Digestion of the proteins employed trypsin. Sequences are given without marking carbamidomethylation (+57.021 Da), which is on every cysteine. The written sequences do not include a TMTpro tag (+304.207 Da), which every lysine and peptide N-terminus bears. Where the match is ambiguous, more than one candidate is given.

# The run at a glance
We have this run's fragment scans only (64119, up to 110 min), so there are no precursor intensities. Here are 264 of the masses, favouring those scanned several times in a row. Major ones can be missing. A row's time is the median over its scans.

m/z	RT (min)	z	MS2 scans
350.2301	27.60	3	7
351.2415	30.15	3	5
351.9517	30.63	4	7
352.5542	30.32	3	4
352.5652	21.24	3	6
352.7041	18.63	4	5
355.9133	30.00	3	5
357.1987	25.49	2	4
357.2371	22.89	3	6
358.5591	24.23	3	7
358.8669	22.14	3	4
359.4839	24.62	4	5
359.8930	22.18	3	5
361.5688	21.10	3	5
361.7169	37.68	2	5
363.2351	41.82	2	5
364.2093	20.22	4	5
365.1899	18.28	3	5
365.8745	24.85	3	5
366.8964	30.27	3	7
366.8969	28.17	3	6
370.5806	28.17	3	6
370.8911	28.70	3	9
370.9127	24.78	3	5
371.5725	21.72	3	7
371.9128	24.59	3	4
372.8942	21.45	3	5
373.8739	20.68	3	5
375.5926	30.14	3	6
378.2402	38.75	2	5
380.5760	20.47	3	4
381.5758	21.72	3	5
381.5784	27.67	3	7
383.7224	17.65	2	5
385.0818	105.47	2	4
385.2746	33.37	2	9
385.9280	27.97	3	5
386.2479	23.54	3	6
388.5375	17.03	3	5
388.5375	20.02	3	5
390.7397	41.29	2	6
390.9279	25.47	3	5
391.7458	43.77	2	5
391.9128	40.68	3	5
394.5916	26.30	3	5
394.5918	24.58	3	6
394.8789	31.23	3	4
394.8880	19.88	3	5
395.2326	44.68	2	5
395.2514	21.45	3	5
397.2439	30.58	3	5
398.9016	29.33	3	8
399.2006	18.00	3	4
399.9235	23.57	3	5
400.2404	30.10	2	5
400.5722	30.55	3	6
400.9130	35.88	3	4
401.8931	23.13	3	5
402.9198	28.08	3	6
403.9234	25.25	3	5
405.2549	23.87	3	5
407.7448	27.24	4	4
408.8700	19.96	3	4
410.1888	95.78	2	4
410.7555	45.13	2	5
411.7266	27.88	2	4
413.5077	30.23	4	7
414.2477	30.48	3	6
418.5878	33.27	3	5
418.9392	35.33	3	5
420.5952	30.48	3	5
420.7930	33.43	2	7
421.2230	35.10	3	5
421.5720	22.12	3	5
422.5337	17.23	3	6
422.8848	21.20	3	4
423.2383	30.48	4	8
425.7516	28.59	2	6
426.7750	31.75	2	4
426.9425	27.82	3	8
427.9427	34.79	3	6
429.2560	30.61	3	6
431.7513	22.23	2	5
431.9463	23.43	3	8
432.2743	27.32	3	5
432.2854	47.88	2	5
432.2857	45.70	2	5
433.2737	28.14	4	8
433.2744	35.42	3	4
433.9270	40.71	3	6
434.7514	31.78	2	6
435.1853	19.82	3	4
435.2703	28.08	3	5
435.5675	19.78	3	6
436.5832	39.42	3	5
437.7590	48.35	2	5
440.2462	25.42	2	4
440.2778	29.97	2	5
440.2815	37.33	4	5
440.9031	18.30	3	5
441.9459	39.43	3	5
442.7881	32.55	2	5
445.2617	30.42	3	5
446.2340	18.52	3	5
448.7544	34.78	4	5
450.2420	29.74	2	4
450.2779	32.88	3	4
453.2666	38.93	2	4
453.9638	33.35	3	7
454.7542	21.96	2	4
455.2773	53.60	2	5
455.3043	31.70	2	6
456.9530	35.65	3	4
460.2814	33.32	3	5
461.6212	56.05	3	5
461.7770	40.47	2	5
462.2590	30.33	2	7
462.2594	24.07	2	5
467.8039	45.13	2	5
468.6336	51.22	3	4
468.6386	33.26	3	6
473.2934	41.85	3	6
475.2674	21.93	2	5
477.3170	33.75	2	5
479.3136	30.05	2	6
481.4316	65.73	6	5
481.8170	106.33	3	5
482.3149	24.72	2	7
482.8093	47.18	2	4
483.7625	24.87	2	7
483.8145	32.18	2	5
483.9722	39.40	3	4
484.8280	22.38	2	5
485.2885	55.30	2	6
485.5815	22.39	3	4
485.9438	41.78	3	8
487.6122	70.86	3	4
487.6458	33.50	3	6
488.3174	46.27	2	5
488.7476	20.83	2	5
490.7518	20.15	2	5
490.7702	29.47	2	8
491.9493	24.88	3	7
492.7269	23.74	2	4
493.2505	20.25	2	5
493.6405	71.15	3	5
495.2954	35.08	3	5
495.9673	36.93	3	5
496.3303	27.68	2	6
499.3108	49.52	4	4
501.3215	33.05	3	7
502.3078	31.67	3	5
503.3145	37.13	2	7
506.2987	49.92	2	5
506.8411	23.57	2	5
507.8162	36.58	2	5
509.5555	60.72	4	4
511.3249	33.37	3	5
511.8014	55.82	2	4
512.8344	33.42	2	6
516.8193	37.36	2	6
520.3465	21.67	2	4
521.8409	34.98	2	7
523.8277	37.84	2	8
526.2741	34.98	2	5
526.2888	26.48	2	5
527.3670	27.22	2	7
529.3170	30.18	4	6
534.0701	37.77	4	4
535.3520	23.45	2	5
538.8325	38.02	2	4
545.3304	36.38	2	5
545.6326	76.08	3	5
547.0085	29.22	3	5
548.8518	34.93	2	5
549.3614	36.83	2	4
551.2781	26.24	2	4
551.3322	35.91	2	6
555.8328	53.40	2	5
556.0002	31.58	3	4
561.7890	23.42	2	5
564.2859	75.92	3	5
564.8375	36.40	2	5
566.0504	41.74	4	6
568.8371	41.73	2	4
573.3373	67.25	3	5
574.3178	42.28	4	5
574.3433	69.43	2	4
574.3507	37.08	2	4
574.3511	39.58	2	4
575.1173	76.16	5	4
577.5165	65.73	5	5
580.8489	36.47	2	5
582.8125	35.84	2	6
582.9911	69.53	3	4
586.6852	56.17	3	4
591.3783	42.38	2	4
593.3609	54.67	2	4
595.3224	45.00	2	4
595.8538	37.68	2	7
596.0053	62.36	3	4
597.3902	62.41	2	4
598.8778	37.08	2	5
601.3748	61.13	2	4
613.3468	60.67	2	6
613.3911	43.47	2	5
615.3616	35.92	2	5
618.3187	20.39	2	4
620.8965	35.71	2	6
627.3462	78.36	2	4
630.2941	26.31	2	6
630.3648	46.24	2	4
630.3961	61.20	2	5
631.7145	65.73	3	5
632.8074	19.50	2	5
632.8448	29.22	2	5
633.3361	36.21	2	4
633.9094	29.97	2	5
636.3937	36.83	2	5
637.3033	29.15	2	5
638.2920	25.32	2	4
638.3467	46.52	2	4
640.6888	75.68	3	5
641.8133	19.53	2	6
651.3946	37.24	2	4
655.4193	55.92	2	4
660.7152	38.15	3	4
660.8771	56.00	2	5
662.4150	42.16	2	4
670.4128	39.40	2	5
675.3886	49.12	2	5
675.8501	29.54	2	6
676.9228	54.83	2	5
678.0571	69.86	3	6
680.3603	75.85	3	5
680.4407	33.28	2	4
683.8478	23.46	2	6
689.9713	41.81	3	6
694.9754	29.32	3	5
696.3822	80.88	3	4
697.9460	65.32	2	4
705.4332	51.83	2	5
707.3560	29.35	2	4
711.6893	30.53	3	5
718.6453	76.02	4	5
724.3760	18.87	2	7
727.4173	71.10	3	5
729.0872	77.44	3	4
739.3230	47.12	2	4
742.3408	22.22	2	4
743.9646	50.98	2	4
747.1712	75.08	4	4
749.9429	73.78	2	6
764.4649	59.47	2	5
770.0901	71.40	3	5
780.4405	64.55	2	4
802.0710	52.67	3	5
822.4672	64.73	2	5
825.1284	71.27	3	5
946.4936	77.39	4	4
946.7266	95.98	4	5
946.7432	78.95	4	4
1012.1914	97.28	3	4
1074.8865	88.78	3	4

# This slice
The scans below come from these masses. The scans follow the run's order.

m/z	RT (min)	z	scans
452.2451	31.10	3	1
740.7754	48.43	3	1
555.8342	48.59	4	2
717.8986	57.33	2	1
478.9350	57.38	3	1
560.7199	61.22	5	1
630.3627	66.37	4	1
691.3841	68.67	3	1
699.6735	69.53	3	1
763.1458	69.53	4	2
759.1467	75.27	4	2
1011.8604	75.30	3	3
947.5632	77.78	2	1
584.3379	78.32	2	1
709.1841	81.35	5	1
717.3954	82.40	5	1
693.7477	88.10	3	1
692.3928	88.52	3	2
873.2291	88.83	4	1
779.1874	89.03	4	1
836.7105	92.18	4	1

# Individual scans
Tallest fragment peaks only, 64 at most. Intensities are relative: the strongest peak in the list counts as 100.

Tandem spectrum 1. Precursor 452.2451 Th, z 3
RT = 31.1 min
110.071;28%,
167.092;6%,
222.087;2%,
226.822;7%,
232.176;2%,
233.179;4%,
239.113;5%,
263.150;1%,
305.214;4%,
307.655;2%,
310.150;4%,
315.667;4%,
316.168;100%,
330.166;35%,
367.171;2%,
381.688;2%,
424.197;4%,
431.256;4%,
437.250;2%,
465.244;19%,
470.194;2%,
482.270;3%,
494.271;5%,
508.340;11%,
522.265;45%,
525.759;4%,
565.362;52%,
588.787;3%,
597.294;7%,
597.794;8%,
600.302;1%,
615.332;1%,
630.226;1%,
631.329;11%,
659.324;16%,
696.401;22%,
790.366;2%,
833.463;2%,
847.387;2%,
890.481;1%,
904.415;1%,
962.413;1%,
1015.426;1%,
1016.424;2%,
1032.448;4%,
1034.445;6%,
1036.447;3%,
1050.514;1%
Fragment ions: {"110.071": "immonium H", "305.214": "tag ion", "330.166": "b3²⁺", "424.197": "b5²⁺", "437.250": "a1", "465.244": "b1", "494.271": "a2", "508.340": "y2", "522.265": "b2", "565.362": "y3", "631.329": "a3", "659.324": "b3", "696.401": "y4", "790.366": "b4", "833.463": "y5", "847.387": "b5", "890.481": "y6", "904.415": "b6"}
Sequence: CGHMGGK
Confidence in the match: almost certain, 99%

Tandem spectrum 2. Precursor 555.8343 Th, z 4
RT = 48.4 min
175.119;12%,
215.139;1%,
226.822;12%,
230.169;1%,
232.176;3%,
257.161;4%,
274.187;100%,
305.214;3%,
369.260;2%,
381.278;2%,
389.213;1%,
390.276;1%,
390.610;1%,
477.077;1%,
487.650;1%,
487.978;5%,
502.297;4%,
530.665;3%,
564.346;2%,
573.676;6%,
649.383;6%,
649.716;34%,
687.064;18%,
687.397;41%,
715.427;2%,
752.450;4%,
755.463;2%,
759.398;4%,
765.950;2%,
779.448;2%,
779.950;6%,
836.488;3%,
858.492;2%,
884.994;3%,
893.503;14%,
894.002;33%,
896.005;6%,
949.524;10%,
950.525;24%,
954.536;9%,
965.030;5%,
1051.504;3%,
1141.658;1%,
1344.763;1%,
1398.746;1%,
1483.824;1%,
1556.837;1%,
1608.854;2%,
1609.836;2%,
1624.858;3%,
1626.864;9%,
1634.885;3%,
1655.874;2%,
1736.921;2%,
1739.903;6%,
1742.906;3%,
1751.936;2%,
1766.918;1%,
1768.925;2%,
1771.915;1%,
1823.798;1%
Fragment ions: {"175.119": "y1", "257.161": "y2-NH3", "274.187": "y2", "305.214": "tag ion", "369.260": "b1²⁺", "389.213": "y3", "390.610": "b2³⁺", "487.978": "b4³⁺", "502.297": "y4", "530.665": "b5³⁺", "573.676": "b6³⁺", "649.716": "b8³⁺", "759.398": "y6", "1051.504": "y8"}
Sequence: KKYEQEIDVR
Confidence in the match: almost certain, 99%

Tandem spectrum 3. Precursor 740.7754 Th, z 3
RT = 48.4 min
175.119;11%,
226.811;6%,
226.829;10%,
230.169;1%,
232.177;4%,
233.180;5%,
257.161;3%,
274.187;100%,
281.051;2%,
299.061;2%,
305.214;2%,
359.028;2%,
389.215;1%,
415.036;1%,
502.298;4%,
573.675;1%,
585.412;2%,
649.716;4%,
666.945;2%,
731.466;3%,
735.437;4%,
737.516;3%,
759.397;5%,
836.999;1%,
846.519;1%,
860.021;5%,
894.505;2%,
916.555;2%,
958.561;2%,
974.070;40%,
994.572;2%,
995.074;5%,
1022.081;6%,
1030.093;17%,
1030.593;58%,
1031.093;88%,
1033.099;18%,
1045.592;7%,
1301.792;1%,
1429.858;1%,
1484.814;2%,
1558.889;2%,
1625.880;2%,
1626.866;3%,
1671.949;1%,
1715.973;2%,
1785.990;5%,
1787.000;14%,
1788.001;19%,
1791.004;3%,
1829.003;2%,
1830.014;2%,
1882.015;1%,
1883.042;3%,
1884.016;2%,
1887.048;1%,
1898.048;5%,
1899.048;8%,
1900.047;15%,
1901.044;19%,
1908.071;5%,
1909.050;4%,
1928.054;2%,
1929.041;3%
The same neutral mass as scan 2, at another charge and at about the same time. Recurring here: scan 2's y1, y2, y3, y4 and y6.
Fragment ions: {"175.119": "y1", "257.161": "y2-NH3", "274.187": "y2", "305.214": "tag ion", "389.215": "y3", "502.298": "y4", "585.412": "b2²⁺", "666.945": "b3²⁺", "731.466": "b4²⁺", "737.516": "b1", "759.397": "y6", "860.021": "b6²⁺", "916.555": "b7²⁺", "974.070": "b8²⁺"}
Sequence: KKYEQEIDVR
Confidence in the match: almost certain, 99%

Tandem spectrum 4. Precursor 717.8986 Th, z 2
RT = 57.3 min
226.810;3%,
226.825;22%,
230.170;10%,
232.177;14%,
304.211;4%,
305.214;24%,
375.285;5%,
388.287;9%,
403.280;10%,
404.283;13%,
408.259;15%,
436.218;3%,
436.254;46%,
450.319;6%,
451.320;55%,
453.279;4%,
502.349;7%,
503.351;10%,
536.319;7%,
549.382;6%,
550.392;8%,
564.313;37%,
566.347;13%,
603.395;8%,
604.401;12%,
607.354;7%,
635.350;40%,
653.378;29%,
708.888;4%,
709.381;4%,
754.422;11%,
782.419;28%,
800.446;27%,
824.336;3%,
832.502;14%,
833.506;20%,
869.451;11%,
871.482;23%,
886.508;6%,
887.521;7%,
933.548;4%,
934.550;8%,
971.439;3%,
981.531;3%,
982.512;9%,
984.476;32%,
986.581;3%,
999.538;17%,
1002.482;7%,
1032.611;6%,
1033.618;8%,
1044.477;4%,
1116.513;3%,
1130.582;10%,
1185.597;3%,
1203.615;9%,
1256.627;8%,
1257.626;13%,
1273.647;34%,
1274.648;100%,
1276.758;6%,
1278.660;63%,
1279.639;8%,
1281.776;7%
Fragment ions: {"305.214": "tag ion", "408.259": "a1", "436.254": "b1", "451.320": "y1", "536.319": "a2", "564.313": "b2", "566.347": "y2", "607.354": "a3", "635.350": "b3", "653.378": "y3", "708.888": "p-H2O²⁺", "709.381": "p-NH3²⁺", "754.422": "a4", "782.419": "b4", "800.446": "y4", "869.451": "b5", "871.482": "y5", "981.531": "y6-H2O", "982.512": "y6-NH3", "984.476": "b6", "999.538": "y6"}
Sequence: MQAFSDK
Confidence in the match: almost certain, 99%

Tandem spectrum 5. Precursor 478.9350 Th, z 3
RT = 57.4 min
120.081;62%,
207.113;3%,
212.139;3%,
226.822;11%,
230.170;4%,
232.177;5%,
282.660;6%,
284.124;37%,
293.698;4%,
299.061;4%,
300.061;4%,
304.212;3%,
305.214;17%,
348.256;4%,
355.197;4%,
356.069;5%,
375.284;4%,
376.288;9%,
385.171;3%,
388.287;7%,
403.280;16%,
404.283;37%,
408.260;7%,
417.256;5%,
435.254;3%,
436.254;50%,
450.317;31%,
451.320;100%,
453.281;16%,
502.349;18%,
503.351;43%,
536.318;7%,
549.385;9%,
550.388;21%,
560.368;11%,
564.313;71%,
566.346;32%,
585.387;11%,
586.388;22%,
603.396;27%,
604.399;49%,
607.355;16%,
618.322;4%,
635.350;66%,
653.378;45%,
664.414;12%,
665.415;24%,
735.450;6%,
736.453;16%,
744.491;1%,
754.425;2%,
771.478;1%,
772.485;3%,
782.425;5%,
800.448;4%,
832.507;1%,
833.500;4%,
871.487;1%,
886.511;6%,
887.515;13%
Same neutral mass as scan 4, at another charge and at about the same time. Recurring here: scan 4's b2, b3, b4, y1, y2, y3, y4 and y5.
Fragment ions: {"120.081": "immonium F", "305.214": "tag ion", "408.260": "a1", "436.254": "b1", "451.320": "y1", "536.318": "a2", "564.313": "b2", "566.346": "y2", "607.355": "a3", "618.322": "b3-NH3", "635.350": "b3", "653.378": "y3", "754.425": "a4", "782.425": "b4", "800.448": "y4", "871.487": "y5"}
Sequence: MQAFSDK
Confidence in the match: almost certain, 99%
Likely also present: VVTPADVK (3+), giving b2 503.351, y2 550.388, b3 604.399, y3 665.415, y4 736.453, b5 772.485, y5 833.500, b6 887.515

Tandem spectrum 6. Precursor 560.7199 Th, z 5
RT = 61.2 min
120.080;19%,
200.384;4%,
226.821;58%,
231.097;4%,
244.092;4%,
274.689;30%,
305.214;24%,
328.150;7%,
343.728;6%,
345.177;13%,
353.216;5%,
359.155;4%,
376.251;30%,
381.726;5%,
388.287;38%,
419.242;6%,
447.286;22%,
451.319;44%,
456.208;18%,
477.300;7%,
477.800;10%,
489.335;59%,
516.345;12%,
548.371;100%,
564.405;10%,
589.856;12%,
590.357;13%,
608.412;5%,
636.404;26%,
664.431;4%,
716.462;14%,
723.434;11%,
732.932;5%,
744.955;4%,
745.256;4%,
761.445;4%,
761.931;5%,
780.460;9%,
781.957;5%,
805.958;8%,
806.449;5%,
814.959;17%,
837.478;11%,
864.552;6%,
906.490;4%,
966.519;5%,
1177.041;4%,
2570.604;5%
Fragment ions: {"120.080": "immonium F", "231.097": "internal ET", "244.092": "internal GGE", "274.689": "y2²⁺", "305.214": "tag ion", "328.150": "internal PTE", "359.155": "internal TEQ", "376.251": "b1", "451.319": "y1", "456.208": "internal PTEQ", "489.335": "b2", "548.371": "y2", "608.412": "a3", "636.404": "b3", "716.462": "y4", "723.434": "b4", "780.460": "b5", "805.958": "b10-H2O²⁺", "806.449": "b10-NH3²⁺", "814.959": "b10²⁺", "837.478": "b6", "966.519": "b7"}
Sequence: ALFSGGEETKPTEQPAPK
Confidence in the match: almost certain, 99%

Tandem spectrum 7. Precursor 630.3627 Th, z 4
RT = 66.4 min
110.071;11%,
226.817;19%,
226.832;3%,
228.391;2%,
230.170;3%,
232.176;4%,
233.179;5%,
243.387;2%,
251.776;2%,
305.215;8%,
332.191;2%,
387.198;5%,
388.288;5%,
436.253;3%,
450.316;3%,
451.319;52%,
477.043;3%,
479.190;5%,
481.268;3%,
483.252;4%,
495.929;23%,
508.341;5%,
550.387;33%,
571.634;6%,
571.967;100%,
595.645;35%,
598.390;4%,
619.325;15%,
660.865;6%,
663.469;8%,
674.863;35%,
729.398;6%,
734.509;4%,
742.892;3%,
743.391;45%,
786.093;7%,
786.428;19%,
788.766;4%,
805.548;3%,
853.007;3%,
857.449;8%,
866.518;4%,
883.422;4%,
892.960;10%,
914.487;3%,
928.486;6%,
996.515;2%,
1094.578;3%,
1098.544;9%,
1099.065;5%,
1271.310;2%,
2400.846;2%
Fragment ions: {"110.071": "immonium H", "305.215": "tag ion", "436.253": "b1", "451.319": "y1", "495.929": "b10³⁺", "550.387": "y2", "571.967": "b12³⁺", "595.645": "b13³⁺", "619.325": "b14³⁺", "663.469": "y3", "674.863": "b9²⁺", "734.509": "y4", "743.391": "b10²⁺", "805.548": "y5", "857.449": "b12²⁺", "892.960": "b13²⁺", "928.486": "b14²⁺"}
Sequence: MLTQGERVEHIDAALVK
Confidence in the match: almost certain, 99%

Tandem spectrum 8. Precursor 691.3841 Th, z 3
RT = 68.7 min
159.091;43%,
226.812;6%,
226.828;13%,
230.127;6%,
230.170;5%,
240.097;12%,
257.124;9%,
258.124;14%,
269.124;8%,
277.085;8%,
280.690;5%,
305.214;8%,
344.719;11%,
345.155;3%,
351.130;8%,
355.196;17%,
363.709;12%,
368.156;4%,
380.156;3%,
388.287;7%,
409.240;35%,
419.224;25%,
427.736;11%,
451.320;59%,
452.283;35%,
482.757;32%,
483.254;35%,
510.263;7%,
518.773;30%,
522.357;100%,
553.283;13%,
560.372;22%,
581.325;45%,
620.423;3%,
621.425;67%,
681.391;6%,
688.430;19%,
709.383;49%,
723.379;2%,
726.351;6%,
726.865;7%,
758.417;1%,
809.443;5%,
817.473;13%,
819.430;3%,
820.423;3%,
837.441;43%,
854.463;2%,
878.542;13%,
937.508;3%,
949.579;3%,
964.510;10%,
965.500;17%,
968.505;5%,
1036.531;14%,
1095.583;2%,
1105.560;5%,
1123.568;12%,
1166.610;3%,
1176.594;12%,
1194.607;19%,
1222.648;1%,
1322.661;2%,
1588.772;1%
Fragment ions: {"159.091": "immonium W", "230.127": "internal AW-CO", "257.124": "internal QQ", "258.124": "internal AW", "305.214": "tag ion", "345.155": "internal SAW", "451.320": "y1", "452.283": "b1", "522.357": "y2", "581.325": "b2", "621.425": "y3", "681.391": "a3", "709.383": "b3", "809.443": "a4", "819.430": "b4-H2O", "820.423": "b4-NH3", "837.441": "b4", "878.542": "y5", "937.508": "a5", "949.579": "y6", "965.500": "b5", "1036.531": "b6", "1105.560": "b7-H2O", "1123.568": "b7", "1166.610": "a8", "1176.594": "b8-H2O", "1194.607": "b8"}
Sequence: FEQQQASAWAVAK
Confidence in the match: almost certain, 99%

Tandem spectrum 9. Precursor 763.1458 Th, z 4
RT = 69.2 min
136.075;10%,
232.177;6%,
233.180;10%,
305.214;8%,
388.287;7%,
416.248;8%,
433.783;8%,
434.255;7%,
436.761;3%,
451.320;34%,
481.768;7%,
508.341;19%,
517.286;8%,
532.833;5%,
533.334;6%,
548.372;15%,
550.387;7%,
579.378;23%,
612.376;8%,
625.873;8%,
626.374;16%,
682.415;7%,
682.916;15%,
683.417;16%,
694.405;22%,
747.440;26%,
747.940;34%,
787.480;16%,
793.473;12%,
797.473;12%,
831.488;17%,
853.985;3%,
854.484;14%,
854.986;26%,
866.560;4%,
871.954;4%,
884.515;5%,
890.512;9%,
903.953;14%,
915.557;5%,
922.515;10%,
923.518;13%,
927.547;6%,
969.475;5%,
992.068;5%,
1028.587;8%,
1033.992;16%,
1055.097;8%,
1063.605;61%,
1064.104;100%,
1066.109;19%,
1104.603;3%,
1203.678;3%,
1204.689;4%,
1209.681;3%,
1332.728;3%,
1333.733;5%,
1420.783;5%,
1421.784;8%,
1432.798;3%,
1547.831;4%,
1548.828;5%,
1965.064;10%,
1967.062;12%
Fragment ions: {"136.075": "immonium Y", "305.214": "tag ion", "451.320": "y1", "548.372": "a3", "550.387": "y2", "884.515": "y5", "903.953": "b14²⁺", "969.475": "b15²⁺", "1033.992": "b16²⁺", "1209.681": "b9"}
Sequence: GLTNVTVGYHM[Oxidation]SPEMEVYGNVK
Confidence in the match: highly likely, 85%
Close rivals: GLTNVTVGYHMSPEM[Oxidation]EVYGNVK (less likely, 5%)
Same sequence; the site is what is uncertain.
Likely also present: EKPTWLEVDAGK (3+), giving y2 508.341, y3 579.378, y4 694.405, y5 793.473, b2 866.560, y6 922.515

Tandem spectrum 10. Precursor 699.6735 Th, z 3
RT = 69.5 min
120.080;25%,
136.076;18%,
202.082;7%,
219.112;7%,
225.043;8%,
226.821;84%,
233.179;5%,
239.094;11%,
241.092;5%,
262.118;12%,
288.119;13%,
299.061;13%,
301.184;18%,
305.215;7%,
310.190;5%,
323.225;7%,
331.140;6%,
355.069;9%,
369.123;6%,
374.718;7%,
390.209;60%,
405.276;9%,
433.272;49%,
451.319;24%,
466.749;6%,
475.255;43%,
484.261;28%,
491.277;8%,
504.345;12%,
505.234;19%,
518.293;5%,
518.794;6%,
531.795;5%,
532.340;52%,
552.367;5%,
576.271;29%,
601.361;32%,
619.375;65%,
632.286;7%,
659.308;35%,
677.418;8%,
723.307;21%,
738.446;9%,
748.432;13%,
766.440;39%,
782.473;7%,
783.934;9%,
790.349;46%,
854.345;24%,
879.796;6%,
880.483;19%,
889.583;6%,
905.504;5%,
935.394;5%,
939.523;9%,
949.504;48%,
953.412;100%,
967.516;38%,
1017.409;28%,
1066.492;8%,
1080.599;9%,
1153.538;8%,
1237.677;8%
Fragment ions: {"120.080": "immonium F", "136.076": "immonium Y", "202.082": "internal NS", "262.118": "internal FN", "305.215": "tag ion", "390.209": "y4", "405.276": "a1", "433.272": "b1", "504.345": "a2", "505.234": "y5", "532.340": "b2", "576.271": "y6", "601.361": "b3-H2O", "619.375": "b3", "659.308": "y7-CH4SO", "723.307": "y7", "738.446": "a4", "748.432": "b4-H2O", "766.440": "b4", "790.349": "y8-CH4SO", "854.345": "y8", "880.483": "b5", "939.523": "a6", "949.504": "b6-H2O", "953.412": "y9-CH4SO", "967.516": "b6", "1017.409": "y9", "1066.492": "y10-CH4SO", "1080.599": "b7"}
Sequence: QVSFNSIYMM[Oxidation]ADSGAR
Confidence in the match: highly likely, 95%

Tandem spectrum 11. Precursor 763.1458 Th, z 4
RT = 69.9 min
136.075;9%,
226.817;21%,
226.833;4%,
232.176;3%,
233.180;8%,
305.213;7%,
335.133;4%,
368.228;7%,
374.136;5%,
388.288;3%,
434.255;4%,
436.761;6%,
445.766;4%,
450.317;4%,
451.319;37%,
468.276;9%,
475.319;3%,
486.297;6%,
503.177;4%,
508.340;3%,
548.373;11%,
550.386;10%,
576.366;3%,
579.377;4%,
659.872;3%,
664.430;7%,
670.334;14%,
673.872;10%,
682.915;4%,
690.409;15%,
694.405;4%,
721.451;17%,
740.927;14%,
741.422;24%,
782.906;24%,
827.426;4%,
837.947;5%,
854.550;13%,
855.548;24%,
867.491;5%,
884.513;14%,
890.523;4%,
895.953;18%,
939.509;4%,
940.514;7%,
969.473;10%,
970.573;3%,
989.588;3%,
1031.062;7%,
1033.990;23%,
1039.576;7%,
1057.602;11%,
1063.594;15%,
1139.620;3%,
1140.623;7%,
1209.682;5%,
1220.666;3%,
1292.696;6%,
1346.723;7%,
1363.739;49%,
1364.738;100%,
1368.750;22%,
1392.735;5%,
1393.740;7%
Same precursor as scan 9. A modification may sit on another residue here, which would move the fragments between the two sites. Shared peaks include that scan's b9, b15²⁺, b16²⁺, y1, y2 and y5.
Fragment ions: {"136.075": "immonium Y", "305.213": "tag ion", "335.133": "internal YGN", "374.136": "internal PEM[Oxidation]", "451.319": "y1", "475.319": "b2", "503.177": "internal PEM[Oxidation]E", "548.373": "a3", "550.386": "y2", "576.366": "b3", "664.430": "y3", "673.872": "b10²⁺", "690.409": "b4", "721.451": "y4", "782.906": "b12²⁺", "867.491": "y5-NH3", "884.513": "y5", "890.523": "b6", "895.953": "b14²⁺", "969.473": "b15²⁺", "989.588": "b7", "1033.990": "b16²⁺", "1209.682": "b9", "1346.723": "b10"}
Sequence: GLTNVTVGYHMSPEM[Oxidation]EVYGNVK
Confidence in the match: almost certain, 98%

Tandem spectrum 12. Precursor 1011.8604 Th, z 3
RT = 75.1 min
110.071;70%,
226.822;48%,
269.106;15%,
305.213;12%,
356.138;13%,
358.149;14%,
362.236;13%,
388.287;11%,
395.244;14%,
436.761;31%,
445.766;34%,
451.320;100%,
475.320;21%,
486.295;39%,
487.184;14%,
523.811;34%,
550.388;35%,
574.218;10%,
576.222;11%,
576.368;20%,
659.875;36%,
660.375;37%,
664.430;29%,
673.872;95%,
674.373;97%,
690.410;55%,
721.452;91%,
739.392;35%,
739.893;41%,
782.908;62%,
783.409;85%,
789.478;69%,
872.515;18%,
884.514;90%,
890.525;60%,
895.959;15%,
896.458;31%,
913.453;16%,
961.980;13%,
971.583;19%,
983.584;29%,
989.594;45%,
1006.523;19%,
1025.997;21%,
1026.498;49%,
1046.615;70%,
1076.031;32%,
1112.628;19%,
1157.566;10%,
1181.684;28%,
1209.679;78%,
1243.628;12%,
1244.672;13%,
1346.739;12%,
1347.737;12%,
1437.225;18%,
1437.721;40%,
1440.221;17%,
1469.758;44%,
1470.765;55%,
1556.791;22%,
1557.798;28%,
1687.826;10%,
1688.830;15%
Against scan 9, the neutral mass is about 15.99 Da lighter. Recurring here: that scan's b9, y1, y2 and y5. Shifted by that mass, divided by the ion's charge: that scan's b14²⁺ to 895.959, b16²⁺ to 1025.997.
Fragment ions: {"110.071": "immonium H", "269.106": "internal HM", "305.213": "tag ion", "356.138": "internal HMS", "358.149": "internal GYH", "362.236": "b1", "451.320": "y1", "475.320": "b2", "487.184": "internal PEME", "550.388": "y2", "576.368": "b3", "664.430": "y3", "673.872": "b10²⁺", "674.373": "b10²⁺+i", "690.410": "b4", "721.452": "y4", "739.392": "b11²⁺", "739.893": "b11²⁺+i", "782.908": "b12²⁺", "783.409": "b12²⁺+i", "789.478": "b5", "872.515": "b6-H2O", "884.514": "y5", "890.525": "b6", "895.959": "b14²⁺", "896.458": "b14²⁺+i", "971.583": "b7-H2O", "983.584": "y6", "989.594": "b7", "1025.997": "b16²⁺", "1026.498": "b16²⁺+i", "1046.615": "b8", "1112.628": "y7", "1181.684": "a9", "1209.679": "b9", "1346.739": "b10", "1347.737": "b10+i", "1469.758": "y10", "1470.765": "y10+i", "1556.791": "y11", "1557.798": "y11+i", "1687.826": "y12", "1688.830": "y12+i"}
Sequence: GLTNVTVGYHMSPEMEVYGNVK
Confidence in the match: almost certain, 99%

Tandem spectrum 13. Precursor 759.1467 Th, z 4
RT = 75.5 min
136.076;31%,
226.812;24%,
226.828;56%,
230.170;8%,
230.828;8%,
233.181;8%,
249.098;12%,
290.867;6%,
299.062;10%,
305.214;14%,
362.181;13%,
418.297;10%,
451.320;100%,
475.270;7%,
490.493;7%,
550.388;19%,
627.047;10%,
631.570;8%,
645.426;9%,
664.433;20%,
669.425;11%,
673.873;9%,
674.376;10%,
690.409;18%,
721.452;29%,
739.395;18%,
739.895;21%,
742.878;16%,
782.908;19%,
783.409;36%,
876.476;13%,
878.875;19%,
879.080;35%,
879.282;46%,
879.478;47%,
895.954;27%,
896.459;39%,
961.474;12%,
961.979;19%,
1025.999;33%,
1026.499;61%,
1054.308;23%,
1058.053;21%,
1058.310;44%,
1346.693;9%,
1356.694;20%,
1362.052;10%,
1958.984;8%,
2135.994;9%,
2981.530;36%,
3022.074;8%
The same neutral mass as scan 12, in a different charge state and at about the same time. Recurring here: scan 12's b11²⁺, b12²⁺, b14²⁺, b16²⁺, y1, y2, y3 and y4.
Fragment ions: {"136.076": "immonium Y", "305.214": "tag ion", "451.320": "y1", "550.388": "y2", "664.433": "y3", "673.873": "b10²⁺", "674.376": "b10²⁺+i", "690.409": "b4", "721.452": "y4", "739.395": "b11²⁺", "739.895": "b11²⁺+i", "782.908": "b12²⁺", "895.954": "b14²⁺", "896.459": "b14²⁺+i", "961.474": "b15²⁺", "961.979": "b15²⁺+i", "1025.999": "b16²⁺", "1026.499": "b16²⁺+i"}
Sequence: GLTNVTVGYHMSPEMEVYGNVK
Confidence in the match: almost certain, 98%

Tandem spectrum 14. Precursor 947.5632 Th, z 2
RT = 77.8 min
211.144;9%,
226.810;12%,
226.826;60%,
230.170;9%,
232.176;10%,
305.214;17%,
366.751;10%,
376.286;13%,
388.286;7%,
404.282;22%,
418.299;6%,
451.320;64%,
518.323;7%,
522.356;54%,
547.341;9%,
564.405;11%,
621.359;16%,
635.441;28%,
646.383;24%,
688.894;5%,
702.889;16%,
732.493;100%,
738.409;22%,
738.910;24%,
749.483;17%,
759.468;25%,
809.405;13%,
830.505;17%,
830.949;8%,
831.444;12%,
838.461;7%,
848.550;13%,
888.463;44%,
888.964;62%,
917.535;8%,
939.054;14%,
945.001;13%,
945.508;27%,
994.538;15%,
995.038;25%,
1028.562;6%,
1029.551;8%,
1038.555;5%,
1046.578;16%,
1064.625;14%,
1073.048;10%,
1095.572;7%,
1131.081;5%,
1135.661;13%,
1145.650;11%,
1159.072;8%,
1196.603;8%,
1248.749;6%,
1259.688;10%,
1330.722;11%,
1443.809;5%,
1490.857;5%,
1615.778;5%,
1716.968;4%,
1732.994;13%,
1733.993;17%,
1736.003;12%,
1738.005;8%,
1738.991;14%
Fragment ions: {"305.214": "tag ion", "376.286": "a1", "404.282": "b1", "451.320": "y1", "518.323": "b2", "564.405": "y2", "635.441": "y3", "646.383": "b3", "749.483": "y4", "759.468": "b4", "830.505": "b5", "848.550": "y5", "917.535": "b6", "939.054": "p-NH3²⁺", "1028.562": "b7-H2O", "1029.551": "b7-NH3", "1046.578": "b7", "1064.625": "y7", "1135.661": "y8", "1145.650": "b8", "1248.749": "y9", "1259.688": "b9", "1330.722": "b10", "1443.809": "b11", "1490.857": "y11"}
Sequence: VNQLASEVNALK
Confidence in the match: almost certain, 99%

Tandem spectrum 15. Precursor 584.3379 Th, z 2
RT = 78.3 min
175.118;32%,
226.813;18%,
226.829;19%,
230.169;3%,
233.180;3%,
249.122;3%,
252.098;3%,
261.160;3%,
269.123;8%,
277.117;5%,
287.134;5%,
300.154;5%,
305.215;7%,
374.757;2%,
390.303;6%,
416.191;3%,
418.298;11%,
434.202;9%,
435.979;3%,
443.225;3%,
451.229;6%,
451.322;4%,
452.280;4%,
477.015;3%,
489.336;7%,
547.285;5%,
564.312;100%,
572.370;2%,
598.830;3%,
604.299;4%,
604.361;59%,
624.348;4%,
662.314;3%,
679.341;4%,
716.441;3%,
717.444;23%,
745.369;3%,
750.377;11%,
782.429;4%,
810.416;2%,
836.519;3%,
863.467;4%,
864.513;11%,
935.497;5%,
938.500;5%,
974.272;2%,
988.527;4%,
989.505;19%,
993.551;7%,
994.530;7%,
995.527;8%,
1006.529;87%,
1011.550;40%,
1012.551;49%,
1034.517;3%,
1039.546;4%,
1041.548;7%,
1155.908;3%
Fragment ions: {"175.118": "y1", "249.122": "internal FE-CO", "261.160": "internal LF", "277.117": "internal FE", "287.134": "y2-NH3", "300.154": "internal ADL", "305.215": "tag ion", "390.303": "a1", "418.298": "b1", "434.202": "y3-NH3", "451.229": "y3", "489.336": "b2", "547.285": "y4-NH3", "564.312": "y4", "604.361": "b3", "662.314": "y5-NH3", "679.341": "y5", "717.444": "b4", "750.377": "y6", "836.519": "a5", "864.513": "b5", "993.551": "b6"}
Sequence: IADLFER
Confidence in the match: almost certain, 99%

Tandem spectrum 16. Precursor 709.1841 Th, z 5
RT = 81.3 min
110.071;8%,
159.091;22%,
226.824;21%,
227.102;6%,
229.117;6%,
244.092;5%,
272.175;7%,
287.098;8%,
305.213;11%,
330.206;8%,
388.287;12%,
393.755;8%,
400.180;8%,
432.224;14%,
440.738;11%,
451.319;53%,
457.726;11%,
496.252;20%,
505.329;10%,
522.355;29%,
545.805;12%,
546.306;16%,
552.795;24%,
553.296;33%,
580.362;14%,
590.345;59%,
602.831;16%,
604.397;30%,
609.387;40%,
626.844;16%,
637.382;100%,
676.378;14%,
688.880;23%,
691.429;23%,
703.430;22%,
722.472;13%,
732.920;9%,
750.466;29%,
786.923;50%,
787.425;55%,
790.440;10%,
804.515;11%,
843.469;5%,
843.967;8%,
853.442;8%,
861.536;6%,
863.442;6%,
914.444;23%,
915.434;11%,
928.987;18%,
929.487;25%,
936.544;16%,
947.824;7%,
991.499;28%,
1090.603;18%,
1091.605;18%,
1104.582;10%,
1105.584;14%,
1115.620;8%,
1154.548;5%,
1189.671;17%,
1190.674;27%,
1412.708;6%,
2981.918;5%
Fragment ions: {"110.071": "immonium H", "305.213": "tag ion", "457.726": "y7²⁺", "590.345": "b3", "626.844": "b9²⁺", "676.378": "b10²⁺", "703.430": "b4", "732.920": "b11²⁺", "786.923": "y10²⁺", "787.425": "y10²⁺+i", "843.469": "y11²⁺", "843.967": "y11²⁺+i", "914.444": "y7", "928.987": "b14²⁺", "929.487": "b14²⁺+i", "1115.620": "b8"}
Sequence: GIDIPDVTHVINYDLPEKPENYVHR
Confidence in the match: highly likely, 90%

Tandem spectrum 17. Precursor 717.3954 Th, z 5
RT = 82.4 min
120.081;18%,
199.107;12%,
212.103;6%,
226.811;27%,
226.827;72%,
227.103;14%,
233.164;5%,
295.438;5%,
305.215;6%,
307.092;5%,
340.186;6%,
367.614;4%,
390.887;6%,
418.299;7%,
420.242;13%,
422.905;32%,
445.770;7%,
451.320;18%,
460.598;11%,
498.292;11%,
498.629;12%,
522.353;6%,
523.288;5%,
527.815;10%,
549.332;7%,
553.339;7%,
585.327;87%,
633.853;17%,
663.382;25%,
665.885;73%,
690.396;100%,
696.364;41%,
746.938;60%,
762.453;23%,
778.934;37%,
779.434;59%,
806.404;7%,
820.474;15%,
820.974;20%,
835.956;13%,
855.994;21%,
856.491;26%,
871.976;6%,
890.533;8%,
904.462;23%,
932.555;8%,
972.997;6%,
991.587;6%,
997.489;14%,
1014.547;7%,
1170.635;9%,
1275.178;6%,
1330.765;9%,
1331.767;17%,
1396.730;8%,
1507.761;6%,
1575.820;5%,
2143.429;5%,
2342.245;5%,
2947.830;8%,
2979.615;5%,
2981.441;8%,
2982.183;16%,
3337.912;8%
Fragment ions: {"120.081": "immonium F", "199.107": "internal TP", "212.103": "internal NP", "226.827": "y3³⁺", "227.103": "internal PE", "305.215": "tag ion", "340.186": "internal PEI", "420.242": "b1", "445.770": "y5²⁺", "523.288": "a2", "527.815": "b4²⁺", "585.327": "b5²⁺", "633.853": "b6²⁺", "665.885": "y9²⁺", "690.396": "b7²⁺", "746.938": "b8²⁺", "778.934": "y11²⁺", "779.434": "y11²⁺+i", "820.474": "b9²⁺", "820.974": "b9²⁺+i", "835.956": "y12²⁺", "855.994": "b10²⁺", "856.491": "b10²⁺+i", "890.533": "y5", "991.587": "y6", "1330.765": "y9"}
Sequence: DMAKDPIIFAMANPEPEITPDKAR
Confidence in the match: almost certain, 99%

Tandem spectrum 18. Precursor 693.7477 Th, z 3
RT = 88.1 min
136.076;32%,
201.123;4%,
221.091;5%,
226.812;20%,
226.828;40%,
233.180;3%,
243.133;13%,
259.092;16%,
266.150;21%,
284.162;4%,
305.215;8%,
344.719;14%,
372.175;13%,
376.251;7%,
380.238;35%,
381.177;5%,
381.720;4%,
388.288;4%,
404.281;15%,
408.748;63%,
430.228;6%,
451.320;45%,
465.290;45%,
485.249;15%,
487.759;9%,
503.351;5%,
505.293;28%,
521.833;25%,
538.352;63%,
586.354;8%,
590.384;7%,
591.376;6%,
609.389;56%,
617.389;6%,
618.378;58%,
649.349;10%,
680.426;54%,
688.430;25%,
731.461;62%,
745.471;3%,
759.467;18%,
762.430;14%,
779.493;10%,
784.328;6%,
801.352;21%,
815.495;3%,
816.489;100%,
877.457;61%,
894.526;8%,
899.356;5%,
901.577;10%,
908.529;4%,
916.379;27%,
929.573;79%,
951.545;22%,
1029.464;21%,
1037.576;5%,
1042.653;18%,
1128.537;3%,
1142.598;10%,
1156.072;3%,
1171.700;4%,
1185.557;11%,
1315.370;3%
Fragment ions: {"305.215": "tag ion", "372.175": "internal IEE", "404.281": "b1", "451.320": "y1", "503.351": "b2", "538.352": "y2", "591.376": "y3-H2O", "609.389": "y3", "617.389": "b4", "680.426": "y4", "688.430": "b5", "759.467": "b6", "779.493": "y5", "816.489": "b7", "901.577": "a8", "908.529": "y6", "929.573": "b8", "1037.576": "y7", "1042.653": "b9", "1171.700": "b10"}
Sequence: VVGGAAGLIEEVAASK
Confidence in the match: almost certain, 99%
Likely also present: AELLYGVIDNSDFYR (3+), giving y3 485.249, b2 505.293, b3 618.378, b4 731.461, y6 801.352, b5 894.526, y7 916.379, b6 951.545, y8 1029.464, y9 1128.537, y10 1185.557

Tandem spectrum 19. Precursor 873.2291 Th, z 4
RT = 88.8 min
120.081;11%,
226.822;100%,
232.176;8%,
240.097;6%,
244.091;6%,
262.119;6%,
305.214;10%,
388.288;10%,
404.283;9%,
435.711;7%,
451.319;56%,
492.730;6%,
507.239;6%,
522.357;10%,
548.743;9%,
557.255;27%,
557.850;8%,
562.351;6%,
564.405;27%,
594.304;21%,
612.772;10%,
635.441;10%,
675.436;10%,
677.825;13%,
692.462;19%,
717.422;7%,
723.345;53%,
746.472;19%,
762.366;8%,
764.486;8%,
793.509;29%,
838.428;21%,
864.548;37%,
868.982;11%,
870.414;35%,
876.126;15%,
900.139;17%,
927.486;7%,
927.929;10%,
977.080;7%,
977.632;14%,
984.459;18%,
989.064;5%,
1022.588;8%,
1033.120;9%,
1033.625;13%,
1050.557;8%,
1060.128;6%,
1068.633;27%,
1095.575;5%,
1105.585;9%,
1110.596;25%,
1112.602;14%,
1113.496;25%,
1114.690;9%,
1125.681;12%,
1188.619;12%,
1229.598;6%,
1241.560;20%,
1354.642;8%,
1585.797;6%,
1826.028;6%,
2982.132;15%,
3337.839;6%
Fragment ions: {"120.081": "immonium F", "244.091": "internal NE", "262.119": "internal FN", "305.214": "tag ion", "451.319": "y1", "557.850": "y7²⁺", "562.351": "internal EK", "564.405": "y2", "594.304": "b3", "675.436": "y3-NH3", "692.462": "y3", "723.345": "b4", "746.472": "internal ALEK", "793.509": "y4", "838.428": "b16³⁺", "864.548": "y5", "868.982": "p-NH3⁴⁺", "870.414": "b5", "876.126": "b17³⁺", "977.632": "y6", "984.459": "b6", "1033.120": "y12²⁺", "1033.625": "y12²⁺+i", "1050.557": "b13²⁺", "1060.128": "y13-NH3²⁺", "1068.633": "y13²⁺", "1113.496": "b7", "1114.690": "y7", "1188.619": "b15²⁺", "1241.560": "b8", "1354.642": "b9"}
Sequence: SSDEFNEQIALEKFEHLATQLK
Confidence in the match: almost certain, 99%

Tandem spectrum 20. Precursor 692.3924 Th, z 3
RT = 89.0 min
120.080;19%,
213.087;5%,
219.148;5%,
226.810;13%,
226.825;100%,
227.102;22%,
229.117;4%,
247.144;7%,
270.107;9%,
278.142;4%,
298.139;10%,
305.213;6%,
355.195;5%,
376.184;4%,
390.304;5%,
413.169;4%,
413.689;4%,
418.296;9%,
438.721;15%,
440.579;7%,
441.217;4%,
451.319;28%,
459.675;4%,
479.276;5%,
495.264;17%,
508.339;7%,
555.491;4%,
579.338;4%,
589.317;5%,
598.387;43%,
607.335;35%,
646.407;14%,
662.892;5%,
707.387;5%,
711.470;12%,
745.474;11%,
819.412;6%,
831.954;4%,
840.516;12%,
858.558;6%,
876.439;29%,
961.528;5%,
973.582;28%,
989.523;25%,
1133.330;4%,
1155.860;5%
Fragment ions: {"120.080": "immonium F", "270.107": "internal PDG", "305.213": "tag ion", "376.184": "internal FVE", "451.319": "y1", "479.276": "b2", "579.338": "a3", "589.317": "b3-H2O", "598.387": "y2", "607.335": "b3", "711.470": "y3", "819.412": "b5", "840.516": "y4", "876.439": "b6", "961.528": "a7", "989.523": "b7"}
Sequence: SSQPDGIFVEIFK
Confidence in the match: almost certain, 99%

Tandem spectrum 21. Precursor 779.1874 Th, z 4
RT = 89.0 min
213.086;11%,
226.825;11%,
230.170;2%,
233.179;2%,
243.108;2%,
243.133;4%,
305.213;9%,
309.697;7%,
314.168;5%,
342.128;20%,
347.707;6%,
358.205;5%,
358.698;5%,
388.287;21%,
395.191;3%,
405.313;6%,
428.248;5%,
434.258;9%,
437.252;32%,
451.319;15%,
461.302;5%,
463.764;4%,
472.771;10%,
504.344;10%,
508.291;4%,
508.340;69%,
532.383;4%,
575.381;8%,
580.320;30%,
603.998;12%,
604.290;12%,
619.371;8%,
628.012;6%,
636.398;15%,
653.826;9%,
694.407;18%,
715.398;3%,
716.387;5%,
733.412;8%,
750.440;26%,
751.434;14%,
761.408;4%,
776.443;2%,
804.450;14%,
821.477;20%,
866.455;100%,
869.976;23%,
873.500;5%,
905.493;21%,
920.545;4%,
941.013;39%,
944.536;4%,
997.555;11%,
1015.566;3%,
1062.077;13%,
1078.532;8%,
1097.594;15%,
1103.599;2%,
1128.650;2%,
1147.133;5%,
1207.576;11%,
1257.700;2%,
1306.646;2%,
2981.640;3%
Fragment ions: {"213.086": "internal DP", "243.108": "internal NQ", "243.133": "internal IE", "305.213": "tag ion", "314.168": "internal AIE", "342.128": "internal PDE", "434.258": "b1", "451.319": "y1", "504.344": "internal KA", "508.340": "y2", "575.381": "internal KAA", "619.371": "y3-NH3", "636.398": "y3", "694.407": "b3", "733.412": "b4-H2O", "750.440": "y4", "751.434": "b4", "776.443": "internal DEVK", "804.450": "y5-NH3", "821.477": "y5", "866.455": "b5", "869.976": "b10²⁺", "873.500": "internal PDEVK", "905.493": "b11²⁺", "920.545": "y6", "941.013": "b12²⁺", "944.536": "internal PDEVKA", "997.555": "b13²⁺", "1062.077": "b14²⁺", "1078.532": "b7", "1097.594": "b15²⁺", "1103.599": "y8-NH3", "1147.133": "b16²⁺", "1207.576": "b8", "1306.646": "b9"}
Sequence: EFIGDPDEVKAAIEAVANQGK
Confidence in the match: almost certain, 99%

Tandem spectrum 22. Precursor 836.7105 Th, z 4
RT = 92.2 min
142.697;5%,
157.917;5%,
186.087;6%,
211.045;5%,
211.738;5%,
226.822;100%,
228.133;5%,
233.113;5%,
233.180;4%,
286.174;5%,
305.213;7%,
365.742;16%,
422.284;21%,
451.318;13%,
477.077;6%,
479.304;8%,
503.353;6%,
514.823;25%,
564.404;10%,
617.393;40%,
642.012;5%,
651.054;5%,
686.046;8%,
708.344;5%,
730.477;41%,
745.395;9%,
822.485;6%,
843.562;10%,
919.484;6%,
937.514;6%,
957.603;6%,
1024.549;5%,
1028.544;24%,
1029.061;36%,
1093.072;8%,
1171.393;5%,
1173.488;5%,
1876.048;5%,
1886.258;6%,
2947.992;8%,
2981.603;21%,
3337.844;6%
Fragment ions: {"305.213": "tag ion", "451.318": "y1", "503.353": "b2", "564.404": "y2", "617.393": "b3", "686.046": "y12³⁺", "730.477": "b4", "822.485": "y4", "843.562": "b5", "919.484": "internal PEMEK", "937.514": "y5", "957.603": "b6", "1024.549": "y6", "1093.072": "y13²⁺"}
Sequence: VVNIINAMEPEMEKLSDEELK
Confidence in the match: almost certain, 99%

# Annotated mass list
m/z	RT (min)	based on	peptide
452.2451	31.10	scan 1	CGHMGGK
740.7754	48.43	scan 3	KKYEQEIDVR
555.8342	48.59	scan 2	KKYEQEIDVR
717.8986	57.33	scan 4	MQAFSDK
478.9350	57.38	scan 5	MQAFSDK
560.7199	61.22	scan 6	ALFSGGEETKPTEQPAPK
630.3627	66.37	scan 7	MLTQGERVEHIDAALVK
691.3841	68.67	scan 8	FEQQQASAWAVAK
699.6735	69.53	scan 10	QVSFNSIYMM[Oxidation]ADSGAR
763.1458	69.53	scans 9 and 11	GLTNVTVGYHMSPEM[Oxidation]EVYGNVK
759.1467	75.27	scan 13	GLTNVTVGYHMSPEMEVYGNVK
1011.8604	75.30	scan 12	GLTNVTVGYHMSPEMEVYGNVK
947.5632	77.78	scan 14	VNQLASEVNALK
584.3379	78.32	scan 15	IADLFER
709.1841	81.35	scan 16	GIDIPDVTHVINYDLPEKPENYVHR
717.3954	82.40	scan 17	DMAKDPIIFAMANPEPEITPDKAR
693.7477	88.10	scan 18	VVGGAAGLIEEVAASK
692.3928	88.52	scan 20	SSQPDGIFVEIFK
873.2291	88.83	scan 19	SSDEFNEQIALEKFEHLATQLK
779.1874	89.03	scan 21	EFIGDPDEVKAAIEAVANQGK
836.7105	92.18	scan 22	VVNIINAMEPEMEKLSDEELK